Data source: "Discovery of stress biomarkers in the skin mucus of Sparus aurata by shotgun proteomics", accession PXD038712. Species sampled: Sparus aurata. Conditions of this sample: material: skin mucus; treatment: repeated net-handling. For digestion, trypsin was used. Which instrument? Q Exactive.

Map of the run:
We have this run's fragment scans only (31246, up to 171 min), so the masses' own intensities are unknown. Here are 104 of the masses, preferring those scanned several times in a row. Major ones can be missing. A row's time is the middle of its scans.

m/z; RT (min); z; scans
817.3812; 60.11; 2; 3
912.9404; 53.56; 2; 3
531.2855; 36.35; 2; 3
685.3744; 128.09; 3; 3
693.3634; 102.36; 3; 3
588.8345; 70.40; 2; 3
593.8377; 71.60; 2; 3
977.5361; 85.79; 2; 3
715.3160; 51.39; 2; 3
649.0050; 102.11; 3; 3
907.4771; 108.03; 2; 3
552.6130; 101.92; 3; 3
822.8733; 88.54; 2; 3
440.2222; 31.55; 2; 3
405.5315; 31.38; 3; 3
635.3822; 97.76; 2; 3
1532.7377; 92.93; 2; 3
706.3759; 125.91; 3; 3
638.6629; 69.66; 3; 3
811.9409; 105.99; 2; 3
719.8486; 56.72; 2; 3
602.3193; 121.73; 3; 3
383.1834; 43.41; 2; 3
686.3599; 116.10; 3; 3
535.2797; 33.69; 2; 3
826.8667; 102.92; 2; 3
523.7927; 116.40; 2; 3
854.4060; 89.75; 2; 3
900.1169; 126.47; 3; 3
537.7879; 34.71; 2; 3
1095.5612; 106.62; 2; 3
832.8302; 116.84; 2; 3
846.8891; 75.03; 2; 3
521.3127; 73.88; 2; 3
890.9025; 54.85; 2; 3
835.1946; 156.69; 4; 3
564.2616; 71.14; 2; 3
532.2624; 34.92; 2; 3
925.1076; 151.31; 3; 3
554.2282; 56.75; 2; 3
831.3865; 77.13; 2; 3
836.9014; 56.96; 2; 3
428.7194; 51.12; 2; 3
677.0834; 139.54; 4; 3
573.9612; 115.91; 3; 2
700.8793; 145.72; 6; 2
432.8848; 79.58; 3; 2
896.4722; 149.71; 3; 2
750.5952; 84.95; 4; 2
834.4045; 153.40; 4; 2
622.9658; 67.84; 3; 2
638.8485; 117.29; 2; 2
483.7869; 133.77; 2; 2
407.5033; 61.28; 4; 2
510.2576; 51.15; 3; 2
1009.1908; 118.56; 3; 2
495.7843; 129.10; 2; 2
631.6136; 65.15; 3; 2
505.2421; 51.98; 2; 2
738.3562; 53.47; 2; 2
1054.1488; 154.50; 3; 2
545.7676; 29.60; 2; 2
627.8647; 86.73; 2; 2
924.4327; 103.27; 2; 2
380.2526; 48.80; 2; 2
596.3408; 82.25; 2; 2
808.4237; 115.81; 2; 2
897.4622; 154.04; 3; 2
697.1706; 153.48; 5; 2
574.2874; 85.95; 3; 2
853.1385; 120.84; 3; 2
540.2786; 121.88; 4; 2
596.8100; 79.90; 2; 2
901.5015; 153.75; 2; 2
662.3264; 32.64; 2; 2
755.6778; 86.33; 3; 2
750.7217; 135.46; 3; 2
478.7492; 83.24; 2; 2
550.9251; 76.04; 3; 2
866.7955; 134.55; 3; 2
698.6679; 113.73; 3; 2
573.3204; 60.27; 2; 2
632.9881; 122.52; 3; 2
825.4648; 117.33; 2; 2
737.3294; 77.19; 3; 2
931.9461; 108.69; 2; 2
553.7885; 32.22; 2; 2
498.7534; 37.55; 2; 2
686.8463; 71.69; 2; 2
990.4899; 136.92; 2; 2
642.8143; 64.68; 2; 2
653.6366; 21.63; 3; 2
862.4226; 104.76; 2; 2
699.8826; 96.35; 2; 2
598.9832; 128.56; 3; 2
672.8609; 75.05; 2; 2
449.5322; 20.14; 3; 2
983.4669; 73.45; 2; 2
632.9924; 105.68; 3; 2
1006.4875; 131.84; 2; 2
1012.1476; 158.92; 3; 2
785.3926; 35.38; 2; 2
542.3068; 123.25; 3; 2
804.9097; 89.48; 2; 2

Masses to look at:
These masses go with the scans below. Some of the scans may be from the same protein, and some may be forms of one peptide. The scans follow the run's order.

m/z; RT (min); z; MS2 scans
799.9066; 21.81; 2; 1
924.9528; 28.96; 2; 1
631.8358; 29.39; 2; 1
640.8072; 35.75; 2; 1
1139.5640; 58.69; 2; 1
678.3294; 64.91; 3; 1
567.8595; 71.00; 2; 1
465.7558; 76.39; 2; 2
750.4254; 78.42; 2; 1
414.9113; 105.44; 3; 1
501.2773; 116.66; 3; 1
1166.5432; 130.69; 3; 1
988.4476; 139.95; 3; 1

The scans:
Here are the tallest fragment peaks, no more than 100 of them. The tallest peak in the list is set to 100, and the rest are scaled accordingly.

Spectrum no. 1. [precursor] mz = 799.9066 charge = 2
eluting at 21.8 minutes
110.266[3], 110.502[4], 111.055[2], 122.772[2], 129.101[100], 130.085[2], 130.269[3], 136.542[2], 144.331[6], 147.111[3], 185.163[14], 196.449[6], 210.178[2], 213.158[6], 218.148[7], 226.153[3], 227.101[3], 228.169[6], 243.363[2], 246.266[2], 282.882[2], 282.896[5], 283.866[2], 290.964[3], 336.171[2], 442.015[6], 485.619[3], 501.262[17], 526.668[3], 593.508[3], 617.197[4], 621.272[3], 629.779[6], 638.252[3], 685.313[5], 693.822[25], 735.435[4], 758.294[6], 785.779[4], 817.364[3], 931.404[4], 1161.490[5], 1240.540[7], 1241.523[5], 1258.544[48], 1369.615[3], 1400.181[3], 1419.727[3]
Putative peptide: LVKPTENSNDGPEAK
P(correct): 0.99
Other candidates: none close
Protein: SUMO-activating enzyme subunit 1 (SAE1, A0A671WGM5)
Marked peaks:
147.111,y1
218.148,y2
501.262,y5
817.364,y8
931.404,y9
1161.490,y11
1258.544,y12
629.779,y12++
693.822,y13++
213.158,b2
129.101,y1-H2O
130.085,y1-NH3
1240.540,y12-H2O
1241.523,y12-NH3
1369.615,y13-NH3
685.313,y13-NH3++
185.163,a2
226.153,KP internal
227.101,PE internal
228.169,VK internal

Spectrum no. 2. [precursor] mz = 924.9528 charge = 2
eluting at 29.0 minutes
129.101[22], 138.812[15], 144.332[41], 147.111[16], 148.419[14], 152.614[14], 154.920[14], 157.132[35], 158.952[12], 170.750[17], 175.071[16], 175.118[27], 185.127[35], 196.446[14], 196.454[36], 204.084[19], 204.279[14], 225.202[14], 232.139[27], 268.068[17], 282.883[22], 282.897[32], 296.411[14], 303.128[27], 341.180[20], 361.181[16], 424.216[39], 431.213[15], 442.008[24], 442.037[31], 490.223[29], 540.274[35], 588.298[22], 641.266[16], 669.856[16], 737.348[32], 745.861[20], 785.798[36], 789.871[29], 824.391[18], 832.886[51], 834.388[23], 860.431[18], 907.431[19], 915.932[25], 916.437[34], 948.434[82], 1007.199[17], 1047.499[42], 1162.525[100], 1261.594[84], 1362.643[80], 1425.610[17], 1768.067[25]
Putative peptide: AISSQTVDVNTKDEEGR
P(correct): 0.99
Other candidates: none close
Protein: Acyl-CoA-binding domain-containing protein 6 (ACBD6, A0A671YL27)
Marked peaks:
175.118,y1
232.139,y2
361.181,y3
490.223,y4
834.388,y7
948.434,y8
1047.499,y9
1162.525,y10
1261.594,y11
1362.643,y12
745.861,y13++
832.886,y15++
185.127,b2
588.298,b6
737.348,y13-NH3++
341.180,b4-H2O
157.132,a2
915.932,parent-H2O++
916.437,parent-NH3++
175.071,SS internal
303.128,SSQ internal

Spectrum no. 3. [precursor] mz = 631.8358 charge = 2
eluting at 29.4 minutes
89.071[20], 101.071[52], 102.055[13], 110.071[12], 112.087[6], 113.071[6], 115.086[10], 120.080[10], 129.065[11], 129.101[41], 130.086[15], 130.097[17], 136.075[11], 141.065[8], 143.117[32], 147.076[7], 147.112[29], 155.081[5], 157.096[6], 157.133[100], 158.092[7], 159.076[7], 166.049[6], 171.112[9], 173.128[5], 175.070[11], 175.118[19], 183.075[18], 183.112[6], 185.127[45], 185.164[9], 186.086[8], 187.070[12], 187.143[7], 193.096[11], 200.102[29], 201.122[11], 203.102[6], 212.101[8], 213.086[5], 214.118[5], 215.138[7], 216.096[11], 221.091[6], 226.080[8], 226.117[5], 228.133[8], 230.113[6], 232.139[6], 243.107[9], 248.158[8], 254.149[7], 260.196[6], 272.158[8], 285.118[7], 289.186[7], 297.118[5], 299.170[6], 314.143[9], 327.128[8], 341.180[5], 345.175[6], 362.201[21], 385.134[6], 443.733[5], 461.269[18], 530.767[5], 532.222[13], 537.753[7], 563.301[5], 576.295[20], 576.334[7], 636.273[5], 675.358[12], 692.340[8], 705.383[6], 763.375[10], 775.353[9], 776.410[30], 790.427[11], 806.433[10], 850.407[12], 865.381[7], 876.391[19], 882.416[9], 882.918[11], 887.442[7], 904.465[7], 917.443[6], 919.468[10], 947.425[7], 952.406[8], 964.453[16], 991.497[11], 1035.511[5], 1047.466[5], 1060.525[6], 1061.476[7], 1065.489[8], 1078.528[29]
Compared with scan 2, this peptide measures about 586.23 Da lighter. The peaks in common include that scan's b2. Moved by the same mass: that scan's y7 to 248.158 (y2 here), y8 to 362.201 (y3 here), y9 to 461.269 (y4 here), y10 to 576.295 (y5 here), y11 to 675.358 (y6 here).
Putative peptide: AISSQTVDVNTK
P(correct): 0.99
Other candidates: none close
Protein: Acyl-CoA-binding domain-containing protein 6 (ACBD6, A0A671YL27)
Marked peaks:
147.112,y1
248.158,y2
362.201,y3
461.269,y4
576.295,y5
675.358,y6
776.410,y7
904.465,y8
991.497,y9
1078.528,y10
185.127,b2
272.158,b3
129.101,y1-H2O
130.086,y1-NH3
345.175,y3-NH3
887.442,y8-NH3
443.733,y8-H2O++
1060.525,y10-H2O
530.767,y10-H2O++
254.149,b3-H2O
341.180,b4-H2O
157.133,a2
101.071,imm(Q)
Probably mixed in: GLQNSAEDSTLK [z=2] - b2 171.112, y2 260.196, b3 299.170, y5 563.301, y6 692.340, y7 763.375, y8 850.407, y9 964.453

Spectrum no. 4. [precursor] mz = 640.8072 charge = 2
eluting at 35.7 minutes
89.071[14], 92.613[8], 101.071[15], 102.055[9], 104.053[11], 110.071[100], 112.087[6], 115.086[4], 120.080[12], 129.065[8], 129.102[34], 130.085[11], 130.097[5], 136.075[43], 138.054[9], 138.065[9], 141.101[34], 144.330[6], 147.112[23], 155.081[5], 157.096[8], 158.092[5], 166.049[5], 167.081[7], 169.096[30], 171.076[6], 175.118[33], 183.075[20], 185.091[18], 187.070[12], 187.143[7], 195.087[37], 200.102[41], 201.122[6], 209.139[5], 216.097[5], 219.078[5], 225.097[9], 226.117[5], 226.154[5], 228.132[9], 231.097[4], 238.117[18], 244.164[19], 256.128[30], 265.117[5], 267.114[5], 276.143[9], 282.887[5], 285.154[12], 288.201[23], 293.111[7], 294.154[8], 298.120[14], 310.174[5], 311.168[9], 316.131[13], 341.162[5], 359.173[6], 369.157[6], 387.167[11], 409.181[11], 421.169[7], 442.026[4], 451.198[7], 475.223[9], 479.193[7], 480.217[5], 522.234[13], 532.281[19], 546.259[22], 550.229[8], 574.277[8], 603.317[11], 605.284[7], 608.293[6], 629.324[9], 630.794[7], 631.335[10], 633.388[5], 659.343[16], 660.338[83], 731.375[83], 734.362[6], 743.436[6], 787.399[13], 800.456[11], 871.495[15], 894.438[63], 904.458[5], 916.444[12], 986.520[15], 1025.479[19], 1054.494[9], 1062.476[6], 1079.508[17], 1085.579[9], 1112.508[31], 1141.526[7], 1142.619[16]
Putative peptide: APSMYAGAGGSGVR
P(correct): 0.99
Other candidates: none close
Protein: Keratin, type I cytoskeletal 13-like (LOC115575999, A0A671WD04) (or a close relative)
Marked peaks:
175.118,y1
532.281,y6
603.317,y7
660.338,y8
731.375,y9
894.438,y10
1025.479,y11
1112.508,y12
605.284,y13++
169.096,b2
256.128,b3
387.167,b4
550.229,b5
158.092,y1-NH3
238.117,b3-H2O
369.157,b4-H2O
141.101,a2
228.132,a3
359.173,a4
522.234,a5
200.102,AGA internal
298.120,PSM-H2O internal
316.131,PSM internal
479.193,PSMY internal
104.053,imm(M)
112.087,imm(R-NH3)
136.075,imm(Y)

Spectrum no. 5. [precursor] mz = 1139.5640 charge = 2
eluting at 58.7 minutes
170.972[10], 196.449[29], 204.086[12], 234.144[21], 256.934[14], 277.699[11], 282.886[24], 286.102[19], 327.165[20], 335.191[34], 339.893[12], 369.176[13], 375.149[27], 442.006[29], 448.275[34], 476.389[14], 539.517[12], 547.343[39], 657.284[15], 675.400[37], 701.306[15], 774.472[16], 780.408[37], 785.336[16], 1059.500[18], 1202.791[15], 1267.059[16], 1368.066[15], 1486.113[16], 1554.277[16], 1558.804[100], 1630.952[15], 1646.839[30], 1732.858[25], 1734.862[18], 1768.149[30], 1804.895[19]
Putative peptide: AVSSEASSPSSEQQQVQVLTSK selected as M+1
P(correct): 0.90
Other candidates: none close
Protein: Retinoic acid induced 14 (rai14, A0A671Y1D2)
Marked peaks:
234.144,y2
335.191,y3
448.275,y4
547.343,y5
675.400,y6
774.472,y7
1558.804,y14
1732.858,y16
327.165,b4-H2O
701.306,b8-H2O
375.149,SSEA internal
657.284,PSSEQQ internal

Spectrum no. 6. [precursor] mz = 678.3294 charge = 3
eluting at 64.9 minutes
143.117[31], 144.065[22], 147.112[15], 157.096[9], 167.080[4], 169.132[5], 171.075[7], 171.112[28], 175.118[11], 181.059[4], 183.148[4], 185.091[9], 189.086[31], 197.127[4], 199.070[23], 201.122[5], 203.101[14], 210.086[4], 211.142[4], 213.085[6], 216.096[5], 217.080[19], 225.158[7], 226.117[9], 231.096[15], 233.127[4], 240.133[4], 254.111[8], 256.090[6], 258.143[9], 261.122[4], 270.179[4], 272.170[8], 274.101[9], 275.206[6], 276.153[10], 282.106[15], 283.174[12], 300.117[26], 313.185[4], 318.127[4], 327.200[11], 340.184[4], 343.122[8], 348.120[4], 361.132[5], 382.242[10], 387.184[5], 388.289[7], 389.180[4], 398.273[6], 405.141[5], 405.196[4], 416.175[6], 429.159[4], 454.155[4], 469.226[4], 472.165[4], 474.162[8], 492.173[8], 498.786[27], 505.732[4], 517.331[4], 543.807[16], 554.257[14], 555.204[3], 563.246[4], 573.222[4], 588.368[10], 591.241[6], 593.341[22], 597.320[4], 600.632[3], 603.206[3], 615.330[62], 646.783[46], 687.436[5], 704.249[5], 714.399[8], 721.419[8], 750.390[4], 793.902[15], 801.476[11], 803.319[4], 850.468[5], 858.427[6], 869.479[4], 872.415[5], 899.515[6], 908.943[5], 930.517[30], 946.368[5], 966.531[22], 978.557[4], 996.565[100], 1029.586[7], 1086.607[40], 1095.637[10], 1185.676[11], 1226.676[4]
Putative peptide: DTTESGSEMVPGKVPLEEK
P(correct): 0.99
Other candidates: none close
Protein: Regulator of chromosome condensation 1 (RCC1, A0A671W5U6)
Marked peaks:
147.112,y1
276.153,y2
405.196,y3
203.101,y3++
615.330,y5
714.399,y6
899.515,y8
996.565,y9
498.786,y9++
1095.637,y10
1226.676,y11
750.390,y14++
793.902,y15++
858.427,y16++
908.943,y17++
217.080,b2
318.127,b3
258.143,y2-H2O
387.184,y3-H2O
597.320,y5-H2O
978.557,y9-H2O
199.070,b2-H2O
300.117,b3-H2O
429.159,b4-H2O
189.086,a2
256.090,ESG-H2O internal
274.101,ESG internal
283.174,PGK internal
340.184,PLE internal
348.120,SEM internal
361.132,ESGS internal
382.242,VPGK internal
405.141,GSEM internal
469.226,PLEE internal
Probably mixed in: GIVGVENVAELKK [z=2] - b2 171.112, b3 270.179, y2 275.206, b4 327.200, y3 388.289, y4 517.331, y5 588.368, y6 687.436, y7 801.476, y8 930.517, y9 1029.586, y10 1086.607, y11 1185.676

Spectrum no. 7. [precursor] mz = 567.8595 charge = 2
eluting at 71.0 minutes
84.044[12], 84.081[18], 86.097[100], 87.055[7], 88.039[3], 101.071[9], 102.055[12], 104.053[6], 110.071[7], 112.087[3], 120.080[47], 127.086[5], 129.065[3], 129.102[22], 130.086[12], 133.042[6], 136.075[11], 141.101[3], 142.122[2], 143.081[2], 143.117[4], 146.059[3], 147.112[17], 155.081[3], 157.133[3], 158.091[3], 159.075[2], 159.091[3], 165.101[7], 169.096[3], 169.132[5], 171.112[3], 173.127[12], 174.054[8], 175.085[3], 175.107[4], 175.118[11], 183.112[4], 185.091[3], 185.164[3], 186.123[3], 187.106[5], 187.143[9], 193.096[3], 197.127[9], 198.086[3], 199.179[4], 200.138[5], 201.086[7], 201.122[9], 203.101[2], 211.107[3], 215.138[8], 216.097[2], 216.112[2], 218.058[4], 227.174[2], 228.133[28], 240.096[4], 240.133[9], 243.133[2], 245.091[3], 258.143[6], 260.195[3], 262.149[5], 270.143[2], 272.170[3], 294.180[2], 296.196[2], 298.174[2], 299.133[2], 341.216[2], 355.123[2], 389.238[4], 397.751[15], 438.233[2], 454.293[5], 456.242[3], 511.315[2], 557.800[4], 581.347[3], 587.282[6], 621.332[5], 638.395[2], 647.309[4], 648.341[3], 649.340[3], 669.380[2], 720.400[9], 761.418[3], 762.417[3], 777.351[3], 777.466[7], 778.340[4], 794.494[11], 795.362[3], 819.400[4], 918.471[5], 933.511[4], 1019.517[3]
Putative peptide: LNLPVGIRPR
P(correct): 0.95
Other candidates: none close
Protein: CTP synthase (CTPS1, A0A671WKC8)
Marked peaks:
175.118,y1
272.170,y2
794.494,y7
397.751,y7++
454.293,y8++
511.315,y9++
228.133,b2
341.216,b3
158.091,y1-NH3
581.347,y5-NH3
777.466,y7-NH3
389.238,y7-NH3++
211.107,b2-NH3
200.138,a2
86.097,imm(L/I)
87.055,imm(N)
112.087,imm(R-NH3)

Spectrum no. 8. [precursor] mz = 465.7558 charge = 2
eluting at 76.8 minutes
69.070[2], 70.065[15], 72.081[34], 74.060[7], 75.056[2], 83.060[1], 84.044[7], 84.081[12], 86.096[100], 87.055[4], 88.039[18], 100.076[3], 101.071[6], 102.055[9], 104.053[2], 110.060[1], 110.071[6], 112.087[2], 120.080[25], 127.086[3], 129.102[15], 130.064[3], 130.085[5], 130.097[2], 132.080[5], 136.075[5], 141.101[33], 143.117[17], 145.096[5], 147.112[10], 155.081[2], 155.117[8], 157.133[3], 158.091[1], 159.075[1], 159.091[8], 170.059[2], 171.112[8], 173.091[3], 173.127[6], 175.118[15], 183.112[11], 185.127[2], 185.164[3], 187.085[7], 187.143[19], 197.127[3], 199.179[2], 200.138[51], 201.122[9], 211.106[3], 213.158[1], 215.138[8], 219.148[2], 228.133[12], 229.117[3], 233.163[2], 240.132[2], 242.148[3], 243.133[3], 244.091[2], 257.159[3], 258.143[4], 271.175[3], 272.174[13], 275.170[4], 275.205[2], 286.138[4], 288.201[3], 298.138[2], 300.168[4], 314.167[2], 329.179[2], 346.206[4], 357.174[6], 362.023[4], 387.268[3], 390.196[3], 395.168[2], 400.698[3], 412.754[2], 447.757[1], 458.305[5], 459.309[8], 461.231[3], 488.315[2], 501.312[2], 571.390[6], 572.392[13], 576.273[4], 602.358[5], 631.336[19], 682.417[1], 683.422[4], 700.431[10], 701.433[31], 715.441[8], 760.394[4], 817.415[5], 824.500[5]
Putative peptide: LWGLDAQK
P(correct): 0.99
Other candidates: none close
Protein: SUMO-activating enzyme subunit 1 (SAE1, A0A671WGM5)
Marked peaks:
147.112,y1
275.170,y2
346.206,y3
461.231,y4
631.336,y6
817.415,y7
300.168,b2
129.102,y1-H2O
130.085,y1-NH3
257.159,y2-H2O
258.143,y2-NH3
329.179,y3-NH3
400.698,y7-NH3++
272.174,a2
286.138,GLD internal
84.044,imm(Q-NH3)
84.081,imm(K-NH3)
86.096,imm(L/I)
88.039,imm(D)
101.071,imm(Q)
159.091,imm(W)
Probably mixed in: NIELAVIR [z=2] - y1 175.118, b2 228.133, y2 288.201, b3 357.174, y3 387.268, y4 458.305, y5 571.390, y6 700.431

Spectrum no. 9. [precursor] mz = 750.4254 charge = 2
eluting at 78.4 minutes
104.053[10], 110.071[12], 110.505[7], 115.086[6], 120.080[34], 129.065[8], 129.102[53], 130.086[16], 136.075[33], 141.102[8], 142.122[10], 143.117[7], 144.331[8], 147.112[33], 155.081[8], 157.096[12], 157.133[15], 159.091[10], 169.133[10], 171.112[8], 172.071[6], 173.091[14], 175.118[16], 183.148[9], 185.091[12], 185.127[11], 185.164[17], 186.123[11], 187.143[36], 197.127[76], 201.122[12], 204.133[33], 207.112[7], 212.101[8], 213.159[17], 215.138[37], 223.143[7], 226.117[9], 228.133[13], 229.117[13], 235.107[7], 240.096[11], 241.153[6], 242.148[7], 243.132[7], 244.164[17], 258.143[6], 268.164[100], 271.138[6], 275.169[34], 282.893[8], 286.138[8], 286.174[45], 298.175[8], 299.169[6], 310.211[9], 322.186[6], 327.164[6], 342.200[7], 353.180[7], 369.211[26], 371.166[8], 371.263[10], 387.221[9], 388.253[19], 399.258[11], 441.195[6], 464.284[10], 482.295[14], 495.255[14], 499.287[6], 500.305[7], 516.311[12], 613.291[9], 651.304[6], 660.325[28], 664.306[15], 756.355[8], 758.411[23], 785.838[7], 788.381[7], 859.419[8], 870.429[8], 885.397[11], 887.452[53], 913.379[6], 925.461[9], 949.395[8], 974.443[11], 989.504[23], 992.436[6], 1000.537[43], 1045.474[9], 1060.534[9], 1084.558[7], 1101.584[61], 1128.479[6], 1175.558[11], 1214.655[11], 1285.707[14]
Putative peptide: ITALTLENQQLAGK
P(correct): 0.99
Other candidates: none close
Protein: Retinoic acid induced 14 (rai14, A0A671Y1D2)
Marked peaks:
147.112,y1
204.133,y2
275.169,y3
388.253,y4
516.311,y5
758.411,y7
887.452,y8
1000.537,y9
1101.584,y10
1285.707,y12
215.138,b2
286.174,b3
399.258,b4
500.305,b5
129.102,y1-H2O
130.086,y1-NH3
186.123,y2-H2O
258.143,y3-NH3
499.287,y5-NH3
870.429,y8-NH3
1084.558,y10-NH3
197.127,b2-H2O
268.164,b3-H2O
482.295,b5-H2O
187.143,a2
371.263,a4
129.065,AG internal
155.081,TA-H2O internal
157.133,AL-CO internal
173.091,TA internal
185.127,AL internal
242.148,QL internal
243.132,LE internal
371.166,NQQ internal
387.221,TALT internal

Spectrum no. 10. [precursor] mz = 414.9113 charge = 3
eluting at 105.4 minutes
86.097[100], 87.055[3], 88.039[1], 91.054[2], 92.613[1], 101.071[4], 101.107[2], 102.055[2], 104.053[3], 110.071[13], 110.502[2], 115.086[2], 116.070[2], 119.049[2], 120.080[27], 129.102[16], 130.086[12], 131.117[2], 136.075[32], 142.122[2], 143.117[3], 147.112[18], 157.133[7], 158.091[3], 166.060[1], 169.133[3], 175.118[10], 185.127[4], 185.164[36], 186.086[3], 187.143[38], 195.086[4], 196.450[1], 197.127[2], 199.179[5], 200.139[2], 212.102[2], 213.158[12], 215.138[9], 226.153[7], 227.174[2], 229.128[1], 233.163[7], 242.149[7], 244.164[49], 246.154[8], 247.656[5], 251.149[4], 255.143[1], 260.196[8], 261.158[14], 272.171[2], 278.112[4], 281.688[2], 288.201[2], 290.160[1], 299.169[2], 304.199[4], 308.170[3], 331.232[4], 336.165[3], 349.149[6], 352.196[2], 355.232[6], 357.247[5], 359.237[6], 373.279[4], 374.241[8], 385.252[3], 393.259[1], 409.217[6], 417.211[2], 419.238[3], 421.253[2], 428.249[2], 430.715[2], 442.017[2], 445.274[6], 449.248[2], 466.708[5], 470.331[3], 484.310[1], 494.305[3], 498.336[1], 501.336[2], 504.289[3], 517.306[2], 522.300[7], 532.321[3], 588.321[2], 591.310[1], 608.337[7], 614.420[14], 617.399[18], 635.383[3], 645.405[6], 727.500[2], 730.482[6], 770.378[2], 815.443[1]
Putative peptide: TIHGLIYNALK
P(correct): 0.99
Other candidates: none close
Protein: Serine/threonine protein phosphatase 2A regulatory subunit (ppp2r5cb, A0A671YJ62)
Marked peaks:
147.112,y1
260.196,y2
331.232,y3
445.274,y4
608.337,y5
215.138,b2
352.196,b3
409.217,b4
522.300,b5
635.383,b6
129.102,y1-H2O
130.086,y1-NH3
428.249,y4-NH3
591.310,y5-NH3
197.127,b2-H2O
504.289,b5-H2O
187.143,a2
494.305,a5
299.169,NAL internal
308.170,IHG internal
349.149,YNA internal
421.253,IHGL internal
86.097,imm(L/I)
87.055,imm(N)
101.107,imm(K)
110.071,imm(H)
136.075,imm(Y)
Probably mixed in: VLFLIPK [z=2] - b2 213.158, y2 244.164, y3 357.247, y4 470.331, y5 617.399, y6 730.482

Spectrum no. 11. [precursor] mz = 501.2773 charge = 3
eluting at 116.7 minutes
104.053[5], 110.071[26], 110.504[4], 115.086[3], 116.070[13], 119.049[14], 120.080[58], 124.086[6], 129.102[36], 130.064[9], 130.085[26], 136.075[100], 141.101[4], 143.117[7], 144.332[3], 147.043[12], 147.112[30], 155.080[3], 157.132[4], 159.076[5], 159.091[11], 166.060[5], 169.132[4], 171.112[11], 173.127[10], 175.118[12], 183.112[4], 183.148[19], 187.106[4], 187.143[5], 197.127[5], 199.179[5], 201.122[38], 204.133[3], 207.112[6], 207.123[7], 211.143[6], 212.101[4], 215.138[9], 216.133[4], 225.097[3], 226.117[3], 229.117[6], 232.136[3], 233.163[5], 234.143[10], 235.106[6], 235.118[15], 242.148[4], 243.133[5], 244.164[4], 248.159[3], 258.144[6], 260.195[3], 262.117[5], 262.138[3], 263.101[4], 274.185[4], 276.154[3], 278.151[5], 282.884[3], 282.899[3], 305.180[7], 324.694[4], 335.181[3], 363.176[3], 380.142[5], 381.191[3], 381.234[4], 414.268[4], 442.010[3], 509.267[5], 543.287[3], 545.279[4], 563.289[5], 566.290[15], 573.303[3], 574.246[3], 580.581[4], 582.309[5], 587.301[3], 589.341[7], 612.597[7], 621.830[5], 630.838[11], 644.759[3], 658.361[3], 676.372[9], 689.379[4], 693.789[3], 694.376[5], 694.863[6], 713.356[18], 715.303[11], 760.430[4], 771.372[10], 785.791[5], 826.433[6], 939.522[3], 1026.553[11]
Putative peptide: IGAPHSLIFGGFASK
P(correct): 0.99
Other candidates: none close
Protein: Acyl-CoA synthetase short-chain family member 3, mitochondrial (ACSS3, A0A671XAX6)
Marked peaks:
147.112,y1
234.143,y2
305.180,y3
509.267,y5
566.290,y6
713.356,y7
826.433,y8
939.522,y9
1026.553,y10
582.309,y11++
630.838,y12++
694.863,y14++
171.112,b2
242.148,b3
563.289,b6
676.372,b7
129.102,y1-H2O
130.085,y1-NH3
216.133,y2-H2O
573.303,y11-H2O++
621.830,y12-H2O++
545.279,b6-H2O
658.361,b7-H2O
143.117,a2
226.117,GAP internal
262.117,FGG internal
363.176,GAPH internal
110.071,imm(H)
120.080,imm(F)

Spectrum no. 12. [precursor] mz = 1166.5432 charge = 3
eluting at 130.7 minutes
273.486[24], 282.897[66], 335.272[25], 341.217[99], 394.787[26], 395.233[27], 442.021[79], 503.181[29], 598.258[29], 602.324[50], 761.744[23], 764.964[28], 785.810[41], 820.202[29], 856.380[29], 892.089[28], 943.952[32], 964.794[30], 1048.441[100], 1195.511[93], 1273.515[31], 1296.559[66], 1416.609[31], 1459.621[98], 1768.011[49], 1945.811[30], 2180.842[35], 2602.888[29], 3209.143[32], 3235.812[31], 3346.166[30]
Putative peptide: IVQVVAGGMHTVC(+57.02)LSDTGNVYTFGC(+57.02)NDEGALGR
P(correct): 0.60
Other candidates: none close
Protein: Regulator of chromosome condensation 1 (RCC1, A0A671W5U6), if the peptide is right
Marked peaks:
602.324,y6
1048.441,y10
1195.511,y11
598.258,y11++
1296.559,y12
1459.621,y13
1945.811,y18
341.217,b3
856.380,y16-H2O++

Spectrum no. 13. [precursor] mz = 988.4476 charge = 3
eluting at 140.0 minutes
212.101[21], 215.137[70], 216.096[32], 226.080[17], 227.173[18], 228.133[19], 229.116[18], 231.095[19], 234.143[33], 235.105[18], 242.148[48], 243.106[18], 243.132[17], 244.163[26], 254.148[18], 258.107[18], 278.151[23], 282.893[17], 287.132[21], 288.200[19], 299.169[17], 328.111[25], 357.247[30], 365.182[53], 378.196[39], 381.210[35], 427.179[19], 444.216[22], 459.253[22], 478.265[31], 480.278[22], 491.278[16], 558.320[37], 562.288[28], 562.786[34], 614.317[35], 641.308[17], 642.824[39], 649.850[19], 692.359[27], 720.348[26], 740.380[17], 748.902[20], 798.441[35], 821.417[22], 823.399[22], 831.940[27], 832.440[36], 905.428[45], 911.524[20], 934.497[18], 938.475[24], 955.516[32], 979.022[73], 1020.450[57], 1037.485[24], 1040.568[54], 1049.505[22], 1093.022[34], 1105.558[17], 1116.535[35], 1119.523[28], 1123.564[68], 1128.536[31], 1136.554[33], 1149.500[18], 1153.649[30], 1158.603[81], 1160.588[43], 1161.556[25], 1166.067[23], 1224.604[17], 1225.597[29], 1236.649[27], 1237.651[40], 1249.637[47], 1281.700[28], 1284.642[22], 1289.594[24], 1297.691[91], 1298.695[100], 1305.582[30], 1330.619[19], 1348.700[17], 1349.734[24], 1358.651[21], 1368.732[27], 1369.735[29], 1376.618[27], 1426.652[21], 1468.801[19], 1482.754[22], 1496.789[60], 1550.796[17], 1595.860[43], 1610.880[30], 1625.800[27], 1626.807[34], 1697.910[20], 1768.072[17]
Putative peptide: SFSSAGAGFSAGGAGFN(+0.98)LADAVDNANDISGSK
P(correct): 0.80
Other candidates: SFSSAGAGFSAGGAGFNLADAVDNANDISGSK selected as M+1, probability 0.10
The extra dalton could be deamidation or an isotope peak.
Protein: Keratin, type I cytoskeletal 13-like (LOC115575999, A0A671WD04) (or a close relative)
Marked peaks (best match):
234.143,y2
378.196,y4
491.278,y5
720.348,y7
905.428,y9
1020.450,y10
1119.523,y11
1305.582,y13
1376.618,y14
235.105,b2

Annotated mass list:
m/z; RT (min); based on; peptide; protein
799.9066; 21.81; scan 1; LVKPTENSNDGPEAK; SAE1
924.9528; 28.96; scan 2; AISSQTVDVNTKDEEGR; ACBD6
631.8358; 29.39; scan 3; AISSQTVDVNTK; ACBD6
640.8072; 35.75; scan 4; APSMYAGAGGSGVR; Keratin, type I cytoskeletal 13-like (A0A671WD04) (or a close relative)
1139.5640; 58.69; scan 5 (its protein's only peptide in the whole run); AVSSEASSPSSEQQQVQVLTSK selected as M+1; rai14 (rests on one peptide)
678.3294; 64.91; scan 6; DTTESGSEMVPGKVPLEEK; RCC1
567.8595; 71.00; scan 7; LNLPVGIRPR; CTPS1
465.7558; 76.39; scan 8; LWGLDAQK; SAE1
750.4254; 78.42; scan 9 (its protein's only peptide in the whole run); ITALTLENQQLAGK; rai14 (rests on one peptide)
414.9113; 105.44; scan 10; TIHGLIYNALK; ppp2r5cb
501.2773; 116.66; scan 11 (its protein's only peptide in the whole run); IGAPHSLIFGGFASK; ACSS3 (rests on one peptide)
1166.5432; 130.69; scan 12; IVQVVAGGMHTVC(+57.02)LSDTGNVYTFGC(+57.02)NDEGALGR (uncertain); RCC1, if the peptide is right
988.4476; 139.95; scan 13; SFSSAGAGFSAGGAGFN(+0.98)LADAVDNANDISGSK (uncertain); Keratin, type I cytoskeletal 13-like (A0A671WD04) (or a close relative)

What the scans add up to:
- Scans 1 and 8: 2 peptides of SUMO-activating enzyme subunit 1 (SAE1, A0A671WGM5). These scans cover residues 26-33 and 183-197 of its 348 residues.
- Scans 2 and 3: 2 peptides of Acyl-CoA-binding domain-containing protein 6 (ACBD6, A0A671YL27). These scans cover residues 194-210 of its 299 residues.
- Scans 4 and 13: 2 peptides of Keratin, type I cytoskeletal 13-like (LOC115575999, A0A671WD04). These scans cover residues 21-34 and 43-74 of its 432 residues.
- Scans 5 and 9: 2 peptides of Retinoic acid induced 14 (rai14, A0A671Y1D2). These scans cover residues 380-393 and 668-689 of its 983 residues.